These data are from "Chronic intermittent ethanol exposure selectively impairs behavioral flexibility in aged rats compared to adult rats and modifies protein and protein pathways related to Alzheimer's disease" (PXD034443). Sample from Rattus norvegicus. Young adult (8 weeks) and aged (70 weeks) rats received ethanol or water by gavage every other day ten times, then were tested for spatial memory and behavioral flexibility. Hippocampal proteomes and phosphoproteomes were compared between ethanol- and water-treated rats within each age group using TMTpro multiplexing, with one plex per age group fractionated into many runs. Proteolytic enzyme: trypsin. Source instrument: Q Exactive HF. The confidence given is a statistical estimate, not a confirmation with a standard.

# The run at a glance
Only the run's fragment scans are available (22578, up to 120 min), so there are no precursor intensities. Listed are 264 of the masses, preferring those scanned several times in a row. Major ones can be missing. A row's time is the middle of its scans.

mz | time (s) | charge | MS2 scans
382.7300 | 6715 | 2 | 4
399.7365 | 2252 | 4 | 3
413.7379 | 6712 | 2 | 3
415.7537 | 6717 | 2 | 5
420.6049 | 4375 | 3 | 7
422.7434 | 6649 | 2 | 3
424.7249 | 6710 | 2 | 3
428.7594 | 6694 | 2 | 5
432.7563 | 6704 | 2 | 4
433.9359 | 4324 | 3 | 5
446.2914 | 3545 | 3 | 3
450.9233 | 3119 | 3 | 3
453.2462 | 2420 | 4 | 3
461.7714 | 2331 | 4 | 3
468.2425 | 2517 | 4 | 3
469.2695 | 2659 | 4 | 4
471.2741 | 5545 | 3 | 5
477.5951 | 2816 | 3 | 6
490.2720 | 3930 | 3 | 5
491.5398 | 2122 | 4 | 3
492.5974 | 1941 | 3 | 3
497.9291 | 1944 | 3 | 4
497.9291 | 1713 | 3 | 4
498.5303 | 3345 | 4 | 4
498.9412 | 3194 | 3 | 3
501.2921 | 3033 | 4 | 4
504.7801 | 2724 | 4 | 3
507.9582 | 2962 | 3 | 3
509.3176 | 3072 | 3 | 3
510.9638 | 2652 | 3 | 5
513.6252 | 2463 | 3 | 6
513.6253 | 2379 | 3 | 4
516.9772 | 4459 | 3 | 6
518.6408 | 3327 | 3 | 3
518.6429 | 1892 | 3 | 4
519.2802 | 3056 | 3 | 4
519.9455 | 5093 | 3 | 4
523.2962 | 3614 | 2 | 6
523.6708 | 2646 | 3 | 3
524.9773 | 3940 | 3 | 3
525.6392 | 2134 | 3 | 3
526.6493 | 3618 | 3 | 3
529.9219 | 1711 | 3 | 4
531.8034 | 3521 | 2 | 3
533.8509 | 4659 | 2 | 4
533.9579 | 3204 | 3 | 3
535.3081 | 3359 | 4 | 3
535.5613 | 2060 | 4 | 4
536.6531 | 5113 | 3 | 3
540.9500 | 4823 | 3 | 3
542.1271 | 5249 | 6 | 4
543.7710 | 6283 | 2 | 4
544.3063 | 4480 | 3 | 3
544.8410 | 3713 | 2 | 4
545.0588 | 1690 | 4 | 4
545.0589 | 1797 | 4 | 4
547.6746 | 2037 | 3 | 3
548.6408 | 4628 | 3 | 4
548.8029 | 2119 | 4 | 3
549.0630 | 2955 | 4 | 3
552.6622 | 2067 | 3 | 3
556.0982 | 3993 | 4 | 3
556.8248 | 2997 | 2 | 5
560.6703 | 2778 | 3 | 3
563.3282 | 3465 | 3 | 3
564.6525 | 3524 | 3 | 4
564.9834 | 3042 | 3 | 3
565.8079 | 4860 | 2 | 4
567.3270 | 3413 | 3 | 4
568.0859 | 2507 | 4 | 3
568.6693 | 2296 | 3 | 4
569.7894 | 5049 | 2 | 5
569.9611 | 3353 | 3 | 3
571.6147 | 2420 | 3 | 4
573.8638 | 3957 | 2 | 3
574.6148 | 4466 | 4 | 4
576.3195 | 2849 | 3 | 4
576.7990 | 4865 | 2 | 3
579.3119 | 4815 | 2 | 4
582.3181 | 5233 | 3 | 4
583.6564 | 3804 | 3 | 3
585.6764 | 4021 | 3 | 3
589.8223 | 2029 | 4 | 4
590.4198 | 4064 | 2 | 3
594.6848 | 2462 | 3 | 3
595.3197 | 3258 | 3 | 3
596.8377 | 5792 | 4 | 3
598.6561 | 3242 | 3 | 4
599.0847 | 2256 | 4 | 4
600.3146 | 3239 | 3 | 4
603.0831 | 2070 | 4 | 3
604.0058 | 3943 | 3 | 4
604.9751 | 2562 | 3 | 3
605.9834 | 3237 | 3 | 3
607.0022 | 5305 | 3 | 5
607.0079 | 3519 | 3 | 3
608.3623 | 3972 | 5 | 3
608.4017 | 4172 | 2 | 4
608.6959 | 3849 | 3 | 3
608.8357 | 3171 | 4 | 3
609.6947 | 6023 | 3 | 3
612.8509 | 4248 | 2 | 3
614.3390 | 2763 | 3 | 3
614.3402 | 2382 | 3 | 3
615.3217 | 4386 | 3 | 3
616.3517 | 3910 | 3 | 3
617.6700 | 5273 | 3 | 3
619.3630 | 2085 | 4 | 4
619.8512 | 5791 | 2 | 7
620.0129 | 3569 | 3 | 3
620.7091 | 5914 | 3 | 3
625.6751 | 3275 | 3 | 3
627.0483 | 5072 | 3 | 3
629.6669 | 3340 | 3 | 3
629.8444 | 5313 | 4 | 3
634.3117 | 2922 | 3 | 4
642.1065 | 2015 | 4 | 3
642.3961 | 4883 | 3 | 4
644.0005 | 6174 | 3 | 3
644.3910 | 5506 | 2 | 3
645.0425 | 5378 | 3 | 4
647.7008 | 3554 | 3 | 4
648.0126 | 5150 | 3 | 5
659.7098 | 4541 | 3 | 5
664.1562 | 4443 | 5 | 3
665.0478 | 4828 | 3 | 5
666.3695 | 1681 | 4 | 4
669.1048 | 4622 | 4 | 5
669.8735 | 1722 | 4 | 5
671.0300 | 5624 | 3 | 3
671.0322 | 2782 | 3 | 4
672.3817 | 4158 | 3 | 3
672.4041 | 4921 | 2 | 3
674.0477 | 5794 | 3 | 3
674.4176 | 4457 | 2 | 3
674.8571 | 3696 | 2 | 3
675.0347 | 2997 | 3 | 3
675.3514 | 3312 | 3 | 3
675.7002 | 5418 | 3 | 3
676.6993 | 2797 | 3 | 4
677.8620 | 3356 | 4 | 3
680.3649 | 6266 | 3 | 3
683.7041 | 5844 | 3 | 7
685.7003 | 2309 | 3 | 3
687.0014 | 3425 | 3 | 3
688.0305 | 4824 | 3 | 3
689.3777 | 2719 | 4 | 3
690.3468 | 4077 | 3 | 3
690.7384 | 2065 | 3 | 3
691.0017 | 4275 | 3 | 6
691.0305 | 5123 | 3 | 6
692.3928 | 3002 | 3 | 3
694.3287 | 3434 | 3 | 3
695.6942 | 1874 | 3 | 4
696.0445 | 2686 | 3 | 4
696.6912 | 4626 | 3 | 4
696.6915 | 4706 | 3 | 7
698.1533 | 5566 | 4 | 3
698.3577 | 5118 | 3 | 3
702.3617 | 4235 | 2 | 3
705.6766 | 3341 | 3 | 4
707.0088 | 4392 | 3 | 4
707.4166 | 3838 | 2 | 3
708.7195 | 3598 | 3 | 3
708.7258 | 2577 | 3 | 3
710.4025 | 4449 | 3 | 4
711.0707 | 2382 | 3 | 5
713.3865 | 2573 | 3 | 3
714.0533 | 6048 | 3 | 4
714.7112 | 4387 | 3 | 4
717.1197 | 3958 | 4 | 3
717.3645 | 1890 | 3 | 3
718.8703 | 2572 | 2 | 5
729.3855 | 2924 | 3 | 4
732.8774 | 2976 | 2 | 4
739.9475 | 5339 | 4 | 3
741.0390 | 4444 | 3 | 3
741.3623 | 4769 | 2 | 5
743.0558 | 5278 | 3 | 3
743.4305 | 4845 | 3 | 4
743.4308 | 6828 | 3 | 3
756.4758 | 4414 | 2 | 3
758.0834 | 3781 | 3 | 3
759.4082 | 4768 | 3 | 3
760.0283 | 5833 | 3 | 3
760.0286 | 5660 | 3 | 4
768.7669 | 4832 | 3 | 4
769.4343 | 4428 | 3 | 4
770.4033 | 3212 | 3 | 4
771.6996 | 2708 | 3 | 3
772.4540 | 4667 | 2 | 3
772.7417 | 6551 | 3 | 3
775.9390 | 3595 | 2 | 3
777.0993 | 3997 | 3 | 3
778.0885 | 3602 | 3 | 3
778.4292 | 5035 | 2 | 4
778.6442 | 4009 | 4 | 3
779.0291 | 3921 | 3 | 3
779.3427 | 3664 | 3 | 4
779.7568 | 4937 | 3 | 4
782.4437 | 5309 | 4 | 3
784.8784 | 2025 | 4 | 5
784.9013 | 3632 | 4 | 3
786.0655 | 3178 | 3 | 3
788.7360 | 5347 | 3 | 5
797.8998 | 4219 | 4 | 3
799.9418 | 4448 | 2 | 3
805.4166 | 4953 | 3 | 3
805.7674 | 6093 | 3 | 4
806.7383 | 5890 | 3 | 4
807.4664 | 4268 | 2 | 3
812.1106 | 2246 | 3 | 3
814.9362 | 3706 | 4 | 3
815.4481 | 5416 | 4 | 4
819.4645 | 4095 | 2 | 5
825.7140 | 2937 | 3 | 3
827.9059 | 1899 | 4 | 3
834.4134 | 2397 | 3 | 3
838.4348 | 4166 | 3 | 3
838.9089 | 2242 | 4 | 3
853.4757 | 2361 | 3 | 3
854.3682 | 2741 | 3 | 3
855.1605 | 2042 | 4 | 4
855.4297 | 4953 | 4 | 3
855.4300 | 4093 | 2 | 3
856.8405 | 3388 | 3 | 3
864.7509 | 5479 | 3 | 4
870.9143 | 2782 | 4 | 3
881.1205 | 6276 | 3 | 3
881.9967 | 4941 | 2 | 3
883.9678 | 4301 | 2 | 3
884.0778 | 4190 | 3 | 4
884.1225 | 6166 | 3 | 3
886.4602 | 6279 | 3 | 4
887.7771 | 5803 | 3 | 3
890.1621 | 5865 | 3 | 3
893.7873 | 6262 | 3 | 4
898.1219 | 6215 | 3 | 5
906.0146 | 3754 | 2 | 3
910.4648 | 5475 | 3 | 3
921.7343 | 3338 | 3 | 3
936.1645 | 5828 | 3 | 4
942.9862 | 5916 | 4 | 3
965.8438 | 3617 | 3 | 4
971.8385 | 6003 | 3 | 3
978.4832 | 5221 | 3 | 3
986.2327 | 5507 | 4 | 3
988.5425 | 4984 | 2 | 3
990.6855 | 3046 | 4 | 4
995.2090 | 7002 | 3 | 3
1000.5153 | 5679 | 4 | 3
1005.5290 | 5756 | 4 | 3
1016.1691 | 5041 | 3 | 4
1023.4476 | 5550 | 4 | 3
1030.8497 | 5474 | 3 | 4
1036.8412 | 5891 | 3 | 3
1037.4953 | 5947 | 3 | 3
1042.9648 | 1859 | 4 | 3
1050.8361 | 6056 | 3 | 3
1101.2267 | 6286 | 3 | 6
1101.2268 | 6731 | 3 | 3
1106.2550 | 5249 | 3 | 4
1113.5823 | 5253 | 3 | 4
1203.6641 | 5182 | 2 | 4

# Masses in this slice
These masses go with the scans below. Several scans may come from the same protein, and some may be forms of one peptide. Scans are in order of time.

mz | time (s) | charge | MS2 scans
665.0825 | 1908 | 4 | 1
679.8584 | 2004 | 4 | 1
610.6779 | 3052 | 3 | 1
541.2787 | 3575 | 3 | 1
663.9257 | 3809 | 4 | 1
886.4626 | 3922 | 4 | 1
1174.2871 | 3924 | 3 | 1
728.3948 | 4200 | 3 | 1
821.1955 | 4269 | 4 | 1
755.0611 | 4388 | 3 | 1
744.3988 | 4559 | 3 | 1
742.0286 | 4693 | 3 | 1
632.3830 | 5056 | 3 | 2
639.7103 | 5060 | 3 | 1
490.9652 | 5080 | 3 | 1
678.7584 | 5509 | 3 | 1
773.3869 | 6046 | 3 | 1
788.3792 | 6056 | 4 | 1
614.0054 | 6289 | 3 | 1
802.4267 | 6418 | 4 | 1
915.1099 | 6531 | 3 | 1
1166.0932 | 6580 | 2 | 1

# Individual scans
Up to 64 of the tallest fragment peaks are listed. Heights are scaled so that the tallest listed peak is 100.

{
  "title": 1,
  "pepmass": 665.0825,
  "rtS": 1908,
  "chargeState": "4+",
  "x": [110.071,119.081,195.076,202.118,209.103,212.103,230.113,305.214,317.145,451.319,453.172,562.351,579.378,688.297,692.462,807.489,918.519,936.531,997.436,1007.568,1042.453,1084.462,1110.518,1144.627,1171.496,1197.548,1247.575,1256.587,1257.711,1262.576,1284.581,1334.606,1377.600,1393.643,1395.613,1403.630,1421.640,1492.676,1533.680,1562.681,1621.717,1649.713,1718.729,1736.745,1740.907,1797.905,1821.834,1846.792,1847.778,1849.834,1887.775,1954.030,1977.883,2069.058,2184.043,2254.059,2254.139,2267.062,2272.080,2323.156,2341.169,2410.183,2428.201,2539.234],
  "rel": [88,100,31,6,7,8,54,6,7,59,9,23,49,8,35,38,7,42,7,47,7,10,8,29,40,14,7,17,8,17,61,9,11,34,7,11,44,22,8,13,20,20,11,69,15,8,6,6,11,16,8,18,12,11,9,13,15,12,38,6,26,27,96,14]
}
Candidates, best first:
  TQSSGQDGRPQEELHAEDLQK[TMTpro] | 99%
Protein: Phosphatidylinositol 4-phosphate 5-kinase type-1 gamma (Pip5k1c, Q5I6B8)
Annotated peaks:
451.319	y1
579.378	y2
692.462	y3
807.489	y4
936.531	y5
1007.568	y6
1144.627	y7
1257.711	y8
1740.907	y12
1954.030	y14
2069.058	y15
2254.139	y17
2341.169	y18
2428.201	y19
230.113	b2
317.145	b3
562.351	y2-NH3
918.519	y5-H2O
2323.156	y18-H2O
2410.183	y19-H2O
2539.234	y20-NH3
212.103	b2-H2O
997.436	b10-NH3
202.118	a2
209.103	internal HA
453.172	internal HAED
110.071	imm(H)
305.214	cleaved tag

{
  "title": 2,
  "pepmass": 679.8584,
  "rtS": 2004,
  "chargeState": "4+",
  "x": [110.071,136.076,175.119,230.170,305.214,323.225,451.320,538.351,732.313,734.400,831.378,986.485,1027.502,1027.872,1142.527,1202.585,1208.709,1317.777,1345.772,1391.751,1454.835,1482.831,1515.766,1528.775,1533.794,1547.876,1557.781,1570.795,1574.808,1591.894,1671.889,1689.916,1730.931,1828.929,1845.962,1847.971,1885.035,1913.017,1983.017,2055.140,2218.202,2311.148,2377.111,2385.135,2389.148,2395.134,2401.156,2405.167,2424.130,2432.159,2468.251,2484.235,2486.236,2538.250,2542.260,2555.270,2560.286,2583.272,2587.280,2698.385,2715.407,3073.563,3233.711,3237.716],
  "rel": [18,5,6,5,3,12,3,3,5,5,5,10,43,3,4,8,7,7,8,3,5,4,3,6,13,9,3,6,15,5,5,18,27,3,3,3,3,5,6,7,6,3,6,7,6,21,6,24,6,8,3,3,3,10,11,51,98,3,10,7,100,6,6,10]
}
Candidates, best first:
  [TMTpro]-TAQEHDK[TMTpro]RDPVVAYYC[Carbamidomethyl]R | 99%
Protein: Vacuolar protein sorting-associated protein VTA1 homolog (Vta1, A6JP73)
Annotated peaks:
175.119	y1
732.313	y5
831.378	y6
1027.502	y8
1142.527	y9
1730.931	y11
1845.962	y12
1983.017	y13
2311.148	y16
734.400	b4
986.485	b6
1689.916	b9
1828.929	y12-NH3
110.071	imm(H)
136.076	imm(Y)
305.214	cleaved tag

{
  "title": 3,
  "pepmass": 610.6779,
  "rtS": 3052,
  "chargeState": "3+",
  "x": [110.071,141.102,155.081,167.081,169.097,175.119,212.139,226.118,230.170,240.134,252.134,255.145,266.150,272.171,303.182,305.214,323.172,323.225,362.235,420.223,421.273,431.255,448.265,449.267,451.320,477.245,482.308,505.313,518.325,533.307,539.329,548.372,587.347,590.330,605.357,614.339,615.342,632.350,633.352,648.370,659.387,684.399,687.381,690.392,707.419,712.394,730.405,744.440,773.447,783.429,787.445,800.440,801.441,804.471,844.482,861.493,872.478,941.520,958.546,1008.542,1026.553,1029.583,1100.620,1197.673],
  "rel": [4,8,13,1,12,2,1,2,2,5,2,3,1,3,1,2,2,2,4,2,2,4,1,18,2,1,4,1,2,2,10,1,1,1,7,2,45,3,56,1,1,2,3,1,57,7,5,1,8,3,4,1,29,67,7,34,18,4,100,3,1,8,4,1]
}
Candidates, best first:
  [TMTpro]-GSPSPAAPGPPAGPLPR | 99%
Protein: Capping protein regulator and myosin 1 linker 2 (Carmil2, A0A8I6AF10)
Annotated peaks:
175.119	y1
272.171	y2
482.308	y4
539.329	y5
707.419	y7
804.471	y8
861.493	y9
958.546	y10
1029.583	y11
1100.620	y12
1197.673	y13
362.235	b1
449.267	b2
633.352	b4
730.405	b5
801.441	b6
872.478	b7
1026.553	b9
255.145	y2-NH3
690.392	y7-NH3
787.445	y8-NH3
941.520	y10-NH3
615.342	b4-H2O
712.394	b5-H2O
783.429	b6-H2O
1008.542	b9-H2O
421.273	a2
518.325	a3
605.357	a4
773.447	a6
844.482	a7
141.102	internal PA-CO
155.081	internal PG
169.097	internal PA
226.118	internal APG
240.134	internal PAA
252.134	internal PGP
266.150	internal PPA
323.172	internal APGP
420.223	internal PGPPA
477.245	internal PGPPAG
533.307	internal PPAGPL
305.214	cleaved tag

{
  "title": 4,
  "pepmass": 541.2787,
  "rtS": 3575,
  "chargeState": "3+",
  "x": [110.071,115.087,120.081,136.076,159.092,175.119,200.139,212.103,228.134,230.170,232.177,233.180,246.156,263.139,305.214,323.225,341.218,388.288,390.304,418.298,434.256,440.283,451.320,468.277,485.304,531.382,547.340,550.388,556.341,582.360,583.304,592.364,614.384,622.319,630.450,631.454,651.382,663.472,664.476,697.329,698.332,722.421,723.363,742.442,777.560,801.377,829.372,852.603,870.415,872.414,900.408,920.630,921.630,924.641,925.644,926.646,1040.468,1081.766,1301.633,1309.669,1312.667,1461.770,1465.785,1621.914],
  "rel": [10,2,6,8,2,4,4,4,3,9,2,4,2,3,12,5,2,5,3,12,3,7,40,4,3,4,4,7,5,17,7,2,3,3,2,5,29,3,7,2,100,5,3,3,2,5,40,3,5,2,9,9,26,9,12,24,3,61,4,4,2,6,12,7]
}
Candidates, best first:
  [TMTpro]-YDDMAS[Dehydrated]AMK[TMTpro] | 85%
Protein: 14-3-3 protein eta (Ywhah, P68511)
Annotated peaks:
451.320	y1
582.360	y2
722.421	y4
468.277	b1
583.304	b2
698.332	b3
829.372	b4
900.408	b5
1040.468	b7
440.283	a1
801.377	a4
872.414	a5
212.103	internal AS[Dehydrated]A
136.076	imm(Y)
305.214	cleaved tag

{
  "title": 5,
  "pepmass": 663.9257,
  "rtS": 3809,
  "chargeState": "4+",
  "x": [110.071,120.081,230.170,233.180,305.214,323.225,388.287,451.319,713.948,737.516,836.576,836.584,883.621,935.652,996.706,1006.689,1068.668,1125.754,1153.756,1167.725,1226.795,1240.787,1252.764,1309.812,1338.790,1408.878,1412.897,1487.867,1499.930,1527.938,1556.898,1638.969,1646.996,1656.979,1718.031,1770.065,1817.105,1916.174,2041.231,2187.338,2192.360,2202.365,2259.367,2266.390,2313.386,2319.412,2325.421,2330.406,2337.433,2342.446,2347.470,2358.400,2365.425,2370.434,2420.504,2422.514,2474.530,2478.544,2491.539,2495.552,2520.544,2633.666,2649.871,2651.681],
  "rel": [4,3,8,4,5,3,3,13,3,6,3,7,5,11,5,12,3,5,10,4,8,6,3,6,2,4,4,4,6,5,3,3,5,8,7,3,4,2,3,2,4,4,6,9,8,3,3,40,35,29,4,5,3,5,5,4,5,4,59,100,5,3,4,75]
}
Candidates, best first:
  [TMTpro]-K[TMTpro]VVAFSSVTELK[TMTpro]K[TMTpro] | 99%
Protein: ATP-dependent 6-phosphofructokinase, liver type (Pfkl, P30835)
Annotated peaks:
451.319	y1
883.621	y2
996.706	y3
1125.754	y4
1226.795	y5
1412.897	y7
1499.930	y8
1646.996	y9
1718.031	y10
1817.105	y11
1916.174	y12
737.516	b1
836.584	b2
935.652	b3
1006.689	b4
1153.756	b5
1240.787	b6
713.948	b8^2
1527.938	b9
1656.979	b10
1770.065	b11
2202.365	b12
1309.812	b7-H2O
1408.878	b8-H2O
1638.969	b10-H2O
120.081	imm(F)
305.214	cleaved tag

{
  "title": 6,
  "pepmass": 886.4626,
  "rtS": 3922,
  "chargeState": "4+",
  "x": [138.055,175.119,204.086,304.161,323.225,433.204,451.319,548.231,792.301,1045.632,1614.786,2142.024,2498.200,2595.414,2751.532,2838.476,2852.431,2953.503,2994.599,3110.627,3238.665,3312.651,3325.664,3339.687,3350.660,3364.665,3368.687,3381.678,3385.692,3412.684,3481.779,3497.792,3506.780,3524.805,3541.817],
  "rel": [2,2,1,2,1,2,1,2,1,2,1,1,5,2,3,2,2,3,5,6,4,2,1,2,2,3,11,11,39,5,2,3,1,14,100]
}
Candidates, best first:
  [TMTpro]-AVSEVVRPASTPPIMASAIK[TMTpro]DEDDEER and a sodium ion in place of a proton (+21.982 Da), position not fixed by the fragments | 40%
Protein: SRC kinase signaling inhibitor 1 (Srcin1, Q9QXY2), if the peptide is right
Annotated peaks:
175.119	y1
304.161	y2
433.204	y3
548.231	y4
792.301	y6
2142.024	y16
2498.200	y20
2852.431	y23
1045.632	b7
2751.532	b21
3110.627	b24
3368.687	b26

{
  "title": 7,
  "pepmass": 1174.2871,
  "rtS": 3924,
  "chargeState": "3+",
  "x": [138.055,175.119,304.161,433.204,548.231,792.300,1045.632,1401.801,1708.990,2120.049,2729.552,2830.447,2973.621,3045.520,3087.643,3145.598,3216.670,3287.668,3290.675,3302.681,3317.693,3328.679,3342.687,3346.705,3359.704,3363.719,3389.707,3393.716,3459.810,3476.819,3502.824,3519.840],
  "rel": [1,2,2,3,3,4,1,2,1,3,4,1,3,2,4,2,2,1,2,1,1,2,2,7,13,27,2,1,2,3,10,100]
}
Candidates, best first:
  [TMTpro]-AVSEVVRPASTPPIMASAIK[TMTpro]DEDDEER | 90%
Protein: SRC kinase signaling inhibitor 1 (Srcin1, Q9QXY2)
Annotated peaks:
175.119	y1
304.161	y2
433.204	y3
548.231	y4
792.300	y6
2120.049	y16
2830.447	y23
3145.598	y26
1045.632	b7
1401.801	b11
1708.990	b14
2729.552	b21
2973.621	b23
3346.705	b26

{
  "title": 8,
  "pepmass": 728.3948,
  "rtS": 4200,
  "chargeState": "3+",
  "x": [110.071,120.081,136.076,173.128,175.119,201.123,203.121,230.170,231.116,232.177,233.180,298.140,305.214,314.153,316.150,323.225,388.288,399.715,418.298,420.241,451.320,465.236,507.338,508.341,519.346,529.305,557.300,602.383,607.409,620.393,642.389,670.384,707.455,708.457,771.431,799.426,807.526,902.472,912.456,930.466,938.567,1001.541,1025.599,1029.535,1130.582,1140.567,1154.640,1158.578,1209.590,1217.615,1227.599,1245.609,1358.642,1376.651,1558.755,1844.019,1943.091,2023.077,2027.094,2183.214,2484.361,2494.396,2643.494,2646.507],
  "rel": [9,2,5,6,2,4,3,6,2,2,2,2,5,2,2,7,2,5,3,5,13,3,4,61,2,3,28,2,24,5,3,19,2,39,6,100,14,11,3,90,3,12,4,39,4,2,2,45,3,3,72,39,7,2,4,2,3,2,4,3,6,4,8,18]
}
Candidates, best first:
  [TMTpro]-DHIEMVESMVTVGK[TMTpro] | 99%
Protein: Adenosine 5'-monophosphoramidase HINT3 (Hint3, Q8K3P7)
Annotated peaks:
451.320	y1
508.341	y2
607.409	y3
708.457	y4
807.526	y5
938.567	y6
1025.599	y7
1154.640	y8
420.241	b1
557.300	b2
670.384	b3
799.426	b4
930.466	b5
1029.535	b6
1158.578	b7
1245.609	b8
1376.651	b9
912.456	b5-H2O
1140.567	b7-H2O
1227.599	b8-H2O
1358.642	b9-H2O
1558.755	b11-H2O
529.305	a2
642.389	a3
771.431	a4
902.472	a5
1001.541	a6
1130.582	a7
1217.615	a8
173.128	internal VT-CO
201.123	internal VT
203.121	internal MV-CO
231.116	internal MV
298.140	internal VES-H2O
316.150	internal VES
110.071	imm(H)
305.214	cleaved tag

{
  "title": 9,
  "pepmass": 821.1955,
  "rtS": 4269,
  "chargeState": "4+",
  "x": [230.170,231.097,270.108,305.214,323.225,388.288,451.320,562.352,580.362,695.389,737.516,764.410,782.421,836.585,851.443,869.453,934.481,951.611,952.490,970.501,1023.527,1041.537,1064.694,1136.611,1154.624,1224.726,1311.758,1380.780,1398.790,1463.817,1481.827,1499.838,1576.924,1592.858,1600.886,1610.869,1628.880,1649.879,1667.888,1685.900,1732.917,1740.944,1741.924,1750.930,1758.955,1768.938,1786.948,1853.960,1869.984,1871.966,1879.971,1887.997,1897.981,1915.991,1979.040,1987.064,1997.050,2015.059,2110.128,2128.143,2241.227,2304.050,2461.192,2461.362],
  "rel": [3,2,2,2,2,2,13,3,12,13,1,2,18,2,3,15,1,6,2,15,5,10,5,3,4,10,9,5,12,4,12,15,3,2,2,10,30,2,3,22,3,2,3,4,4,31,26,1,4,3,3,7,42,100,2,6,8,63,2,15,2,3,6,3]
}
Candidates, best first:
  [TMTpro]-K[TMTpro]VDLC[Carbamidomethyl]SSTEGTEVILATSSDEK[TMTpro] | 99%
Protein: Intraflagellar transport 25 (Ift25, B1WC57)
Annotated peaks:
451.320	y1
580.362	y2
695.389	y3
782.421	y4
869.453	y5
970.501	y6
1041.537	y7
1154.624	y8
737.516	b1
836.585	b2
951.611	b3
1064.694	b4
1224.726	b5
1311.758	b6
1398.790	b7
1499.838	b8
1628.880	b9
1685.900	b10
1786.948	b11
1915.991	b12
2015.059	b13
2128.143	b14
2241.227	b15
562.352	y2-H2O
764.410	y4-H2O
851.443	y5-H2O
952.490	y6-H2O
1023.527	y7-H2O
1136.611	y8-H2O
1380.780	b7-H2O
1481.827	b8-H2O
1610.869	b9-H2O
1667.888	b10-H2O
1768.938	b11-H2O
1897.981	b12-H2O
1997.050	b13-H2O
2110.128	b14-H2O
1600.886	a9
1758.955	a11
1887.997	a12
1987.064	a13
231.097	internal TE
305.214	cleaved tag

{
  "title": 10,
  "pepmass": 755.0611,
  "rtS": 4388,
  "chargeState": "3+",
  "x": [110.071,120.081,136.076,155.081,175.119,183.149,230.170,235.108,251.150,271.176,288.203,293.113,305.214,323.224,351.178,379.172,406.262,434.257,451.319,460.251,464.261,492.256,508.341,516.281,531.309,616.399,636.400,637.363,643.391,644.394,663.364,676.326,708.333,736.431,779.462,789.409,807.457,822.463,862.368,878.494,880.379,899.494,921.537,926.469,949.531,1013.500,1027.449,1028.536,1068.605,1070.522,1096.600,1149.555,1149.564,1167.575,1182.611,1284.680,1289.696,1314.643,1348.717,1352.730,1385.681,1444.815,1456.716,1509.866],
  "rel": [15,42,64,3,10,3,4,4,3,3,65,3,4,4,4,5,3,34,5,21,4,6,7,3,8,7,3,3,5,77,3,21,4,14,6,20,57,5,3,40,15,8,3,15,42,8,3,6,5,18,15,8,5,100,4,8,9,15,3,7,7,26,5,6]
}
Candidates, best first:
  [TMTpro]-EPLYAAFPGSHLTN[Deamidated]GDLR | 98%
Protein: SRC kinase signaling inhibitor 1 (Srcin1, Q9QXY2)
Annotated peaks:
175.119	y1
288.203	y2
460.251	y4
676.326	y6
789.409	y7
926.469	y8
1013.500	y9
1070.522	y10
1167.575	y11
1314.643	y12
1385.681	y13
1456.716	y14
434.257	b1
531.309	b2
644.394	b3
807.457	b4
878.494	b5
949.531	b6
1096.600	b7
271.176	y2-NH3
1149.564	y11-H2O
406.262	a1
616.399	a3
779.462	a4
921.537	a6
1068.605	a7
155.081	internal PG
235.108	internal YA
251.150	internal HL
379.172	internal PGSH
492.256	internal PGSHL
516.281	internal PLYAA
110.071	imm(H)
120.081	imm(F)
136.076	imm(Y)
305.214	cleaved tag

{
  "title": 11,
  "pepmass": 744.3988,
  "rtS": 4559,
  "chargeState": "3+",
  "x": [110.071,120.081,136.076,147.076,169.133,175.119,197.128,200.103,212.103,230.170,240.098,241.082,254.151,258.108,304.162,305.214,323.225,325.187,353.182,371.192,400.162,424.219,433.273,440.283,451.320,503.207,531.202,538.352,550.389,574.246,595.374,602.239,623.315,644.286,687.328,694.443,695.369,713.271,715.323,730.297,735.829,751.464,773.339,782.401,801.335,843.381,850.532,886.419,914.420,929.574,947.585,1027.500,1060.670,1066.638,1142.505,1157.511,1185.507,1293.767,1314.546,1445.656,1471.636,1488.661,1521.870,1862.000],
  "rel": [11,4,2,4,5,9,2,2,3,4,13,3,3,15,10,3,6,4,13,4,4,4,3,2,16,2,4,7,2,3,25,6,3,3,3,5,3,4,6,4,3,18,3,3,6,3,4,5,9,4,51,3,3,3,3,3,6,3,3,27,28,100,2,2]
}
Candidates, best first:
  EQLAQAMFDHIPVGVGSK[TMTpro] | 99%
Protein: RNA-splicing ligase RtcB homolog (Rtcb, Q6AYT3)
Annotated peaks:
451.320	y1
538.352	y2
595.374	y3
694.443	y4
751.464	y5
850.532	y6
947.585	y7
1060.670	y8
258.108	b2
371.192	b3
929.574	y7-H2O
240.098	b2-H2O
241.082	b2-NH3
353.182	b3-H2O
424.219	b4-H2O
623.315	b6-H2O
254.151	internal PVG
400.162	internal FDH
531.202	internal MFDH
110.071	imm(H)
120.081	imm(F)
305.214	cleaved tag

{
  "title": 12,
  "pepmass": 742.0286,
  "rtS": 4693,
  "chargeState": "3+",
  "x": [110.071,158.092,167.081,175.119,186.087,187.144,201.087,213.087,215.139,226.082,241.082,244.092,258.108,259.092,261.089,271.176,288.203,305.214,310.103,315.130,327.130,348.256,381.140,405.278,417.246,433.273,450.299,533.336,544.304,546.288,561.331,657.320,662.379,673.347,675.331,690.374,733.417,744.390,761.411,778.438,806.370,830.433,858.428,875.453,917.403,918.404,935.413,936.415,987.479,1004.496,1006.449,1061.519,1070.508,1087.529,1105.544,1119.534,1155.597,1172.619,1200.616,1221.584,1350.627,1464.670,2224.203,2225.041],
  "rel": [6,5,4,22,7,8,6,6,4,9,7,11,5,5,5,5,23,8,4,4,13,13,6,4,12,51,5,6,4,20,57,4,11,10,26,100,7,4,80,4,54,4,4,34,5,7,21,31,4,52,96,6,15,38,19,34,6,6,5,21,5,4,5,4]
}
Candidates, best first:
  [TMTpro]-QQEANETLAEMEEELR | 99%
Protein: Vesicle transport through interaction with t-SNAREs homolog 1B (Vti1b, P58200)
Annotated peaks:
175.119	y1
288.203	y2
417.246	y3
546.288	y4
675.331	y5
806.370	y6
935.413	y7
1006.449	y8
1119.534	y9
433.273	b1
561.331	b2
690.374	b3
761.411	b4
875.453	b5
1004.496	b6
1105.544	b7
158.092	y1-NH3
271.176	y2-NH3
657.320	y5-H2O
917.403	y7-H2O
544.304	b2-NH3
673.347	b3-NH3
744.390	b4-NH3
858.428	b5-NH3
987.479	b6-NH3
1087.529	b7-H2O
1200.616	b8-H2O
405.278	a1
533.336	a2
662.379	a3
733.417	a4
186.087	internal AN
187.144	internal TL-CO
201.087	internal EA
215.139	internal TL
226.082	internal NE-H2O
241.082	internal EE-H2O
244.092	internal NE
258.108	internal QE
259.092	internal EE
261.089	internal EM
315.130	internal EAN
305.214	cleaved tag

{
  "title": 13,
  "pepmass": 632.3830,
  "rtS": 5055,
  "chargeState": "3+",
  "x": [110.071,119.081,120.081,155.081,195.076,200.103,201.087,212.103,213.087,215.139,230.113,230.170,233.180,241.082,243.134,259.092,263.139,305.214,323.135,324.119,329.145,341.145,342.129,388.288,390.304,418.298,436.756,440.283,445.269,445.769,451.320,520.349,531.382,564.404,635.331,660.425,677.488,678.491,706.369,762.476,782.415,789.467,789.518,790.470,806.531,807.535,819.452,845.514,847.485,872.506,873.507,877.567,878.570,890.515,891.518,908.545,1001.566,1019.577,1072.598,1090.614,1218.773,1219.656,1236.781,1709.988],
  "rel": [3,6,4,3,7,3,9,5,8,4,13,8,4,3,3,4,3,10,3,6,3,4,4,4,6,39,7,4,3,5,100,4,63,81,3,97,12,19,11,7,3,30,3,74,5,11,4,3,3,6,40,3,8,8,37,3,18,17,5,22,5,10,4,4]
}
Candidates, best first:
  [TMTpro]-LLEETQAELLK[TMTpro] | 99%
Protein: SRC kinase signaling inhibitor 1 (Srcin1, Q9QXY2)
Annotated peaks:
451.320	y1
564.404	y2
677.488	y3
806.531	y4
877.567	y5
418.298	b1
531.382	b2
660.425	b3
789.467	b4
890.515	b5
872.506	b5-H2O
390.304	a1
200.103	internal QA
201.087	internal AE
212.103	internal TQ-H2O
215.139	internal LE-CO
230.113	internal TQ
241.082	internal EE-H2O
243.134	internal LE
259.092	internal EE
329.145	internal QAE
305.214	cleaved tag

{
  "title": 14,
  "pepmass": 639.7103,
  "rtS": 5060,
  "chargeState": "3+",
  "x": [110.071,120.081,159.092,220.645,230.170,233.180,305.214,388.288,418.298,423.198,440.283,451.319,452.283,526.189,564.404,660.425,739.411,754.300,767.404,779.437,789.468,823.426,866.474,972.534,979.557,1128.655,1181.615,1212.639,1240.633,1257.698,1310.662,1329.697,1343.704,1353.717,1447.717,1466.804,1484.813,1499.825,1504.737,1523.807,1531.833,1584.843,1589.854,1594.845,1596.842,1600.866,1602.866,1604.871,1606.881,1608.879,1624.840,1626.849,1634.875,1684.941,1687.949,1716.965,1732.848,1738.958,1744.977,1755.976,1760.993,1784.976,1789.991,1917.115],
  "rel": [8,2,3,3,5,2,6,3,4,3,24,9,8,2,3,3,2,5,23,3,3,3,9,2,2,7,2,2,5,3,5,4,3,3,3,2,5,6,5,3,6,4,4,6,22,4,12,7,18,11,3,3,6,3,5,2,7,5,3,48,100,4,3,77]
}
Candidates, best first:
  [TMTpro]-LLEETQAELLK[TMTpro] + a sodium ion in place of a proton (+21.982 Da) (site open) | 40%
Protein: SRC kinase signaling inhibitor 1 (Srcin1, Q9QXY2), if the peptide is right
Annotated peaks:
451.319	y1
564.404	y2
1128.655	y7
1257.698	y8
1499.825	y10
418.298	b1
660.425	b3
789.468	b4
1240.633	b8
1353.717	b9
1466.804	b10
1212.639	a8
1917.115	p
305.214	cleaved tag

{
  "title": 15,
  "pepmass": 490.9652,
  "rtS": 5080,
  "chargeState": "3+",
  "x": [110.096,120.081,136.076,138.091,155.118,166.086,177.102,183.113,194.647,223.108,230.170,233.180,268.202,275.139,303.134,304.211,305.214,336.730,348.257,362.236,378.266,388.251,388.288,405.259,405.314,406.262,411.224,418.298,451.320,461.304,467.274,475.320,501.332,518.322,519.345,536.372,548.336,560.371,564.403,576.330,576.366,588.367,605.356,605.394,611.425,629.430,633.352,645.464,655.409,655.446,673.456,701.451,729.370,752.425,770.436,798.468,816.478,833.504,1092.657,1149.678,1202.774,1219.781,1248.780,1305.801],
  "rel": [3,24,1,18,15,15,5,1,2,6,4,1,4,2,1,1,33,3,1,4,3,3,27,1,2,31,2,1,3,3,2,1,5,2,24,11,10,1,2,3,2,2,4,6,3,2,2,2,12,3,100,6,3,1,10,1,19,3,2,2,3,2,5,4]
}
Candidates, best first:
  [TMTpro]-TLS[Dehydrated]IDK[TMTpro]GF | 85%
Protein: ATP-dependent 6-phosphofructokinase, liver type (Pfkl, P30835)
Annotated peaks:
166.086	y1
223.108	y2
655.409	y3
770.436	y4
406.262	b1
519.345	b2
588.367	b3
701.451	b4
816.478	b5
1248.780	b6
1305.801	b7
752.425	y4-H2O
501.332	b2-H2O
798.468	b5-H2O
378.266	a1
560.371	a3
673.456	a4
411.224	internal LS[Dehydrated]ID
605.356	internal DK[TMTpro]G
120.081	imm(F)
305.214	cleaved tag

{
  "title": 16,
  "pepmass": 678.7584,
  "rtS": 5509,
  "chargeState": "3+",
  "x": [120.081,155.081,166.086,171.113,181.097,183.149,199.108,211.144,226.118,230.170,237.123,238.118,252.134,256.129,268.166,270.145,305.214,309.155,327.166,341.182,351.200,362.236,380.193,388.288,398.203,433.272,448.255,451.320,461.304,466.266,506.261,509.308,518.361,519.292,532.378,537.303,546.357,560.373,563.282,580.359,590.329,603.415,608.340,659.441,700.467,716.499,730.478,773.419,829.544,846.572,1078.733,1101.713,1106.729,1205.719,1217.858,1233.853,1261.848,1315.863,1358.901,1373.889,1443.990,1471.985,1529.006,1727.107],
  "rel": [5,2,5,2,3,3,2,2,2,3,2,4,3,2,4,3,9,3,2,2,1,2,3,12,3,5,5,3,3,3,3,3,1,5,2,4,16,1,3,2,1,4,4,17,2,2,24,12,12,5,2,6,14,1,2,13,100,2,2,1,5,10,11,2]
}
Candidates, best first:
  [TMTpro]-GALLAVK[TMTpro]PLGPTAAF | 99%
Protein: Phosphatidylinositol 4-phosphate 5-kinase type-1 gamma (Pip5k1c, Q5I6B8)
Annotated peaks:
166.086	y1
237.123	y2
506.261	y5
563.282	y6
773.419	y8
1205.719	y9
362.236	b1
433.272	b2
546.357	b3
659.441	b4
730.478	b5
829.544	b6
1261.848	b7
1358.901	b8
1471.985	b9
1529.006	b10
1727.107	b12
518.361	a3
1233.853	a7
1443.990	a9
155.081	internal GP
171.113	internal AV
181.097	internal PT-H2O
183.149	internal PL-CO
199.108	internal PT
211.144	internal PL
238.118	internal GPT-H2O
252.134	internal PTA-H2O
256.129	internal GPT
268.166	internal PLG
270.145	internal PTA
327.166	internal GPTA
341.182	internal PTAA
466.266	internal PLGPT
532.378	internal VK[TMTpro]
537.303	internal PLGPTA
603.415	internal AVK[TMTpro]
700.467	internal AVK[TMTpro]P
716.499	internal LAVK[TMTpro]
120.081	imm(F)
305.214	cleaved tag

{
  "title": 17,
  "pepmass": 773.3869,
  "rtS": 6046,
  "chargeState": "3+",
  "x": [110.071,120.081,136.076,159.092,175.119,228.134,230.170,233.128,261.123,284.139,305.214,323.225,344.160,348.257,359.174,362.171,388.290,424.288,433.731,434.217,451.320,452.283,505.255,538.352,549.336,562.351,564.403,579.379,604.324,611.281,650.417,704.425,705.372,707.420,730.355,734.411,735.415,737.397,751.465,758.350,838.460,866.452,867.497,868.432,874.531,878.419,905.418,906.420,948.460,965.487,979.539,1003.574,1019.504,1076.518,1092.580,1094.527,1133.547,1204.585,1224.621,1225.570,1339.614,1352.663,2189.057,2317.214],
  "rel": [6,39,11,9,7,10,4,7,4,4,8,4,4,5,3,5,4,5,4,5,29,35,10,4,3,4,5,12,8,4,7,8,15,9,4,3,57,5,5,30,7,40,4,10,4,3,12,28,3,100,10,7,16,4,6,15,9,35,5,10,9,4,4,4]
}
Candidates, best first:
  [TMTpro]-FPWMLNMEPYTVAGMAR | 99%
Protein: ubiquitinyl hydrolase 1 (Usp24, A0A8I6A2B7)
Annotated peaks:
175.119	y1
434.217	y4
505.255	y5
604.324	y6
705.372	y7
868.432	y8
965.487	y9
1094.527	y10
1225.570	y11
1339.614	y12
452.283	b1
549.336	b2
735.415	b3
866.452	b4
979.539	b5
1224.621	b7
948.460	y9-NH3
1076.518	y10-H2O
424.288	a1
707.420	a3
838.460	a4
228.134	internal LN
233.128	internal PY-CO
261.123	internal PY
284.139	internal PW
344.160	internal PYT-H2O
359.174	internal MLN
362.171	internal PYT
120.081	imm(F)
136.076	imm(Y)
159.092	imm(W)
305.214	cleaved tag

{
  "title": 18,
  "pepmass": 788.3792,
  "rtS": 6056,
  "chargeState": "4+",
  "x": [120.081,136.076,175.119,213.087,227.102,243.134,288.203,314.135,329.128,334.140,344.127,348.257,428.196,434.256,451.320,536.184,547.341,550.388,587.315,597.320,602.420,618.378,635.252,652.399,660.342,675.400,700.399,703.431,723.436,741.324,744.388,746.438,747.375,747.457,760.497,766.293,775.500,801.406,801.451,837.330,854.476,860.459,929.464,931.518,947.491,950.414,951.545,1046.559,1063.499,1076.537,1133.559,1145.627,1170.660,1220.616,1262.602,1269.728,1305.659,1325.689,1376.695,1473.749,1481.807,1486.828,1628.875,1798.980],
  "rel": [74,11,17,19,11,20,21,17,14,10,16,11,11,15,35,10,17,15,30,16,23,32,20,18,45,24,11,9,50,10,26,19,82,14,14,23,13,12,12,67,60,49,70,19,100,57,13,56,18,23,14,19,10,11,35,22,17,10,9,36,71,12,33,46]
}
Candidates, best first:
  MGM[Oxidation]EAVMALLEATPDTPAC[Carbamidomethyl]VVSLSGNQSVR | 55%
  M[Oxidation]GMEAVMALLEATPDTPAC[Carbamidomethyl]VVSLSGNQSVR | 40%
The site of the modification is ambiguous.
Protein: ATP-dependent 6-phosphofructokinase, liver type (Pfkl, P30835)
Annotated peaks (best match):
175.119	y1
660.342	y6
747.375	y7
860.459	y8
947.491	y9
1046.559	y10
1145.627	y11
1305.659	y12
1376.695	y13
1473.749	y14
536.184	b5
635.252	b6
766.293	b7
837.330	b8
950.414	b9
1063.499	b10
213.087	internal PD
243.134	internal LE
314.135	internal TPD
329.128	internal PAC[Carbamidomethyl]
428.196	internal PAC[Carbamidomethyl]V

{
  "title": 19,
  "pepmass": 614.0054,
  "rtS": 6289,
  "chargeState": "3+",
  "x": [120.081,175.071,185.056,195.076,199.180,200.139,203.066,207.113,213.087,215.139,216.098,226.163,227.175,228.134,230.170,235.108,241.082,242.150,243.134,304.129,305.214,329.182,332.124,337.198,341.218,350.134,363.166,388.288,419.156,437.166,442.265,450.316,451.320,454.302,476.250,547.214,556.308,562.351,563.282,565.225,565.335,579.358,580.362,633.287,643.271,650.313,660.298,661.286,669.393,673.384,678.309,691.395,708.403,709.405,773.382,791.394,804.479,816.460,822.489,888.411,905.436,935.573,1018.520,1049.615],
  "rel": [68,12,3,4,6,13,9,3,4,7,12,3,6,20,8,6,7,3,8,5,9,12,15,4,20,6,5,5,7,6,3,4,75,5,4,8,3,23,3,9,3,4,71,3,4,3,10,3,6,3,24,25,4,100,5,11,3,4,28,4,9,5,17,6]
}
Candidates, best first:
  DSFSQLINLLEEK[TMTpro] | 99%
Protein: ADP-ribosylation factor like GTPase 15 (Arl15, A0ABK0LJG8)
Annotated peaks:
451.320	y1
226.163	y1^2
580.362	y2
709.405	y3
822.489	y4
935.573	y5
1049.615	y6
203.066	b2
350.134	b3
437.166	b4
565.225	b5
678.309	b6
791.394	b7
905.436	b8
1018.520	b9
562.351	y2-H2O
691.395	y3-H2O
804.479	y4-H2O
185.056	b2-H2O
332.124	b3-H2O
419.156	b4-H2O
547.214	b5-H2O
660.298	b6-H2O
661.286	b6-NH3
773.382	b7-H2O
888.411	b8-NH3
175.071	a2
650.313	a6
199.180	internal LI-CO
200.139	internal IN-CO
207.113	internal SF-CO
215.139	internal LE-CO
216.098	internal SQ
227.175	internal LI
228.134	internal IN
235.108	internal SF
242.150	internal QL
243.134	internal LE
329.182	internal SQL
341.218	internal LIN
363.166	internal FSQ
442.265	internal SQLI
454.302	internal LINL
476.250	internal FSQL
120.081	imm(F)
305.214	cleaved tag

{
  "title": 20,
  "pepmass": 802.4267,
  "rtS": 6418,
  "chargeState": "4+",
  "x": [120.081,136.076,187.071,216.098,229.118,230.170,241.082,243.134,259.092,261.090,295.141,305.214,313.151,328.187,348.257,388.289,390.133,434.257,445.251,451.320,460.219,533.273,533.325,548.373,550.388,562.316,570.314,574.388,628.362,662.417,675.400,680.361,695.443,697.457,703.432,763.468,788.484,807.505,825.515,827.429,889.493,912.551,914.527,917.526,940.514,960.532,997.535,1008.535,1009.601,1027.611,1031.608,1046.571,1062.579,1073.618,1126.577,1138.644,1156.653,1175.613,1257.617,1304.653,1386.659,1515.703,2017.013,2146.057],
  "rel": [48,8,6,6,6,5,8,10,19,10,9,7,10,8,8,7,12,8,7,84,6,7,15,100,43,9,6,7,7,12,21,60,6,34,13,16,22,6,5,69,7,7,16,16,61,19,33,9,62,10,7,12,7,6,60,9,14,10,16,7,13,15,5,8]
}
Candidates, best first:
  [TMTpro]-EVM[Oxidation]FLGEMEEILDVIEPSQFVK[TMTpro] | 99%
Protein: Serine/threonine-protein phosphatase 2A 56 kDa regulatory subunit beta isoform (Ppp2r5b, Q80W83)
Annotated peaks:
451.320	y1
550.388	y2
697.457	y3
825.515	y4
912.551	y5
1009.601	y6
1138.644	y7
434.257	b1
533.325	b2
680.361	b3
827.429	b4
940.514	b5
997.535	b6
1126.577	b7
1257.617	b8
1386.659	b9
1515.703	b10
807.505	y4-H2O
1062.579	b7-CH4SO
187.071	internal GE
216.098	internal SQ
229.118	internal LD
241.082	internal EE-H2O
243.134	internal EI
259.092	internal EE
261.090	internal EM
295.141	internal PSQ-H2O
313.151	internal PSQ
328.187	internal LDV
390.133	internal EME
460.219	internal PSQF
120.081	imm(F)
305.214	cleaved tag

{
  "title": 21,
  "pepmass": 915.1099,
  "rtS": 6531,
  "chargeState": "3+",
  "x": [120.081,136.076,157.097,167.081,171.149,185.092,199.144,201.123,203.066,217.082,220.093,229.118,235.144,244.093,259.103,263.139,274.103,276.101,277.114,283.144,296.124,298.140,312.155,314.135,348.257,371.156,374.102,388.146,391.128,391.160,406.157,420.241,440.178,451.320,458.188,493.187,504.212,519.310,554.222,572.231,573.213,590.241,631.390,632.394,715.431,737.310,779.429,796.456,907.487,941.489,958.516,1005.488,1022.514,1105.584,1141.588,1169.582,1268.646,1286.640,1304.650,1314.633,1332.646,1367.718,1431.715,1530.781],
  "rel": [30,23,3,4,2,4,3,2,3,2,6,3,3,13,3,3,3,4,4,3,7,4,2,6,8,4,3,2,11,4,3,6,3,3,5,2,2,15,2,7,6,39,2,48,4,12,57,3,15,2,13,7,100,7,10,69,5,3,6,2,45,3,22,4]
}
Candidates, best first:
  [TMTpro]-DVLM[Oxidation]QDFYVVESIFFPSEGSN | 99%
Protein: Phosphatidylinositol 4-phosphate 5-kinase type-1 gamma (Pip5k1c, Q5I6B8) (or a close relative)
Annotated peaks:
220.093	y2
277.114	y3
406.157	y4
493.187	y5
590.241	y6
737.310	y7
420.241	b1
519.310	b2
632.394	b3
779.429	b4
907.487	b5
1022.514	b6
1169.582	b7
1332.646	b8
1431.715	b9
1530.781	b10
203.066	y2-NH3
259.103	y3-H2O
388.146	y4-H2O
572.231	y6-H2O
573.213	y6-NH3
715.431	b4-CH4SO
958.516	b6-CH4SO
1005.488	b6-NH3
1105.584	b7-CH4SO
1268.646	b8-CH4SO
1314.633	b8-H2O
1367.718	b9-CH4SO
1141.588	a7
1304.650	a8
157.097	internal PS-CO
167.081	internal PS-H2O
171.149	internal VV-CO
185.092	internal PS
199.144	internal VV
201.123	internal SI
217.082	internal ES
229.118	internal VE
235.144	internal YV-CO
244.093	internal QD
263.139	internal YV
274.103	internal SEG
276.101	internal M[Oxidation]Q
296.124	internal PSE-H2O
314.135	internal PSE
371.156	internal PSEG
391.128	internal M[Oxidation]QD
391.160	internal QDF
458.188	internal PSEGS
504.212	internal LM[Oxidation]QD
554.222	internal QDFY
120.081	imm(F)
136.076	imm(Y)

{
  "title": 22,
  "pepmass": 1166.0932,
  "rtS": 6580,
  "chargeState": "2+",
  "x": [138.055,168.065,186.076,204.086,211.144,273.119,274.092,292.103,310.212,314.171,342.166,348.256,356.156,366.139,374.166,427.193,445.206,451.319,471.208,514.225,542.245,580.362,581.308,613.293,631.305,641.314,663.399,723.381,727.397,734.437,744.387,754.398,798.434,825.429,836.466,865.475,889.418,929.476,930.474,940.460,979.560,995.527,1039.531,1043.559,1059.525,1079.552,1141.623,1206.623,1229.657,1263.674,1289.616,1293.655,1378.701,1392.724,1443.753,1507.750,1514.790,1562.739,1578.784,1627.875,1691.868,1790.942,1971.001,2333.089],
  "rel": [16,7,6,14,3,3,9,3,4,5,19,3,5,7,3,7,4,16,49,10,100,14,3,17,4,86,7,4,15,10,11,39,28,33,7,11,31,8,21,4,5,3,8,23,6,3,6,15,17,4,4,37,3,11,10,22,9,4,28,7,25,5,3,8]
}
Candidates, best first:
  [Acetyl]-ADLEAVLADVSYLMAM[Oxidation]EK[TMTpro] | 99%
Protein: Beta-adrenergic receptor kinase 1 (Grk2, P26817) (or a close relative)
Annotated peaks:
451.319	y1
580.362	y2
727.397	y3
798.434	y4
929.476	y5
342.166	b3
471.208	b4
542.245	b5
641.314	b6
754.398	b7
825.429	b8
940.460	b9
1039.531	b10
1289.616	b12
663.399	y3-CH4SO
734.437	y4-CH4SO
865.475	y5-CH4SO
1141.623	y7-CH4SO
314.171	a3

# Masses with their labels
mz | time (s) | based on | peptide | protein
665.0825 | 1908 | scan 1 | TQSSGQDGRPQEELHAEDLQK[TMTpro] | Pip5k1c
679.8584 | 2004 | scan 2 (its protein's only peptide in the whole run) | [TMTpro]-TAQEHDK[TMTpro]RDPVVAYYC[Carbamidomethyl]R | Vta1 (rests on one peptide)
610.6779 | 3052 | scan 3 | [TMTpro]-GSPSPAAPGPPAGPLPR | Carmil2
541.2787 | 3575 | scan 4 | [TMTpro]-YDDMAS[Dehydrated]AMK[TMTpro] | Ywhah
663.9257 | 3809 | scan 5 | [TMTpro]-K[TMTpro]VVAFSSVTELK[TMTpro]K[TMTpro] | Pfkl
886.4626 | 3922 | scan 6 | [TMTpro]-AVSEVVRPASTPPIMASAIK[TMTpro]DEDDEER, carrying a sodium ion in place of a proton (+21.982 Da) at an undetermined site (only a guess) | Srcin1, if the peptide is right
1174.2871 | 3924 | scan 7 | [TMTpro]-AVSEVVRPASTPPIMASAIK[TMTpro]DEDDEER | Srcin1
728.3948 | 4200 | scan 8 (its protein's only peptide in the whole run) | [TMTpro]-DHIEMVESMVTVGK[TMTpro] | Hint3 (rests on one peptide)
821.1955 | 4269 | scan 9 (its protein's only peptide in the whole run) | [TMTpro]-K[TMTpro]VDLC[Carbamidomethyl]SSTEGTEVILATSSDEK[TMTpro] | Ift25 (rests on one peptide)
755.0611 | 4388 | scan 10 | [TMTpro]-EPLYAAFPGSHLTN[Deamidated]GDLR | Srcin1
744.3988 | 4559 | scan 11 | EQLAQAMFDHIPVGVGSK[TMTpro] | Rtcb
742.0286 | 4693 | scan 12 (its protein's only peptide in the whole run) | [TMTpro]-QQEANETLAEMEEELR | Vti1b (rests on one peptide)
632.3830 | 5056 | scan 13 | [TMTpro]-LLEETQAELLK[TMTpro] | Srcin1
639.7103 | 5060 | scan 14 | [TMTpro]-LLEETQAELLK[TMTpro] plus a sodium ion in place of a proton (+21.982 Da), site not determined (only a guess) | Srcin1, if the peptide is right
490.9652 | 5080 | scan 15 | [TMTpro]-TLS[Dehydrated]IDK[TMTpro]GF | Pfkl
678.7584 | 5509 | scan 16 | [TMTpro]-GALLAVK[TMTpro]PLGPTAAF | Pip5k1c
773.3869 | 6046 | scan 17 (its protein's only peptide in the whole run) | [TMTpro]-FPWMLNMEPYTVAGMAR | Usp24 (rests on one peptide)
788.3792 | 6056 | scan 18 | MGM[Oxidation]EAVMALLEATPDTPAC[Carbamidomethyl]VVSLSGNQSVR (site uncertain) | Pfkl
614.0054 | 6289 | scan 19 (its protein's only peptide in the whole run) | DSFSQLINLLEEK[TMTpro] | Arl15 (rests on one peptide)
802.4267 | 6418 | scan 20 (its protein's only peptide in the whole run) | [TMTpro]-EVM[Oxidation]FLGEMEEILDVIEPSQFVK[TMTpro] | Ppp2r5b (rests on one peptide)
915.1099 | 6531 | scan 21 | [TMTpro]-DVLM[Oxidation]QDFYVVESIFFPSEGSN | Pip5k1c (or a close relative)
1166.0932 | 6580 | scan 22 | [Acetyl]-ADLEAVLADVSYLMAM[Oxidation]EK[TMTpro] | Grk2 (or a close relative)

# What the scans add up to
- Scans 1, 16 and 21: 3 peptides of Phosphatidylinositol 4-phosphate 5-kinase type-1 gamma (Pip5k1c, Q5I6B8). These scans cover residues 101-121, 460-474 and 552-572 of its 688 residues. 1 of the peptides could also come from a close relative.
- Scans 5, 15 and 18: 3 peptides of ATP-dependent 6-phosphofructokinase, liver type (Pfkl, P30835). These scans cover residues 316-345, 715-727 and 773-780 of its 780 residues.
- Scans 7, 10 and 13: 3 peptides of SRC kinase signaling inhibitor 1 (Srcin1, Q9QXY2). These scans cover residues 296-313, 967-977 and 1092-1118 of its 1197 residues. Scans 6 and 14 may belong here too.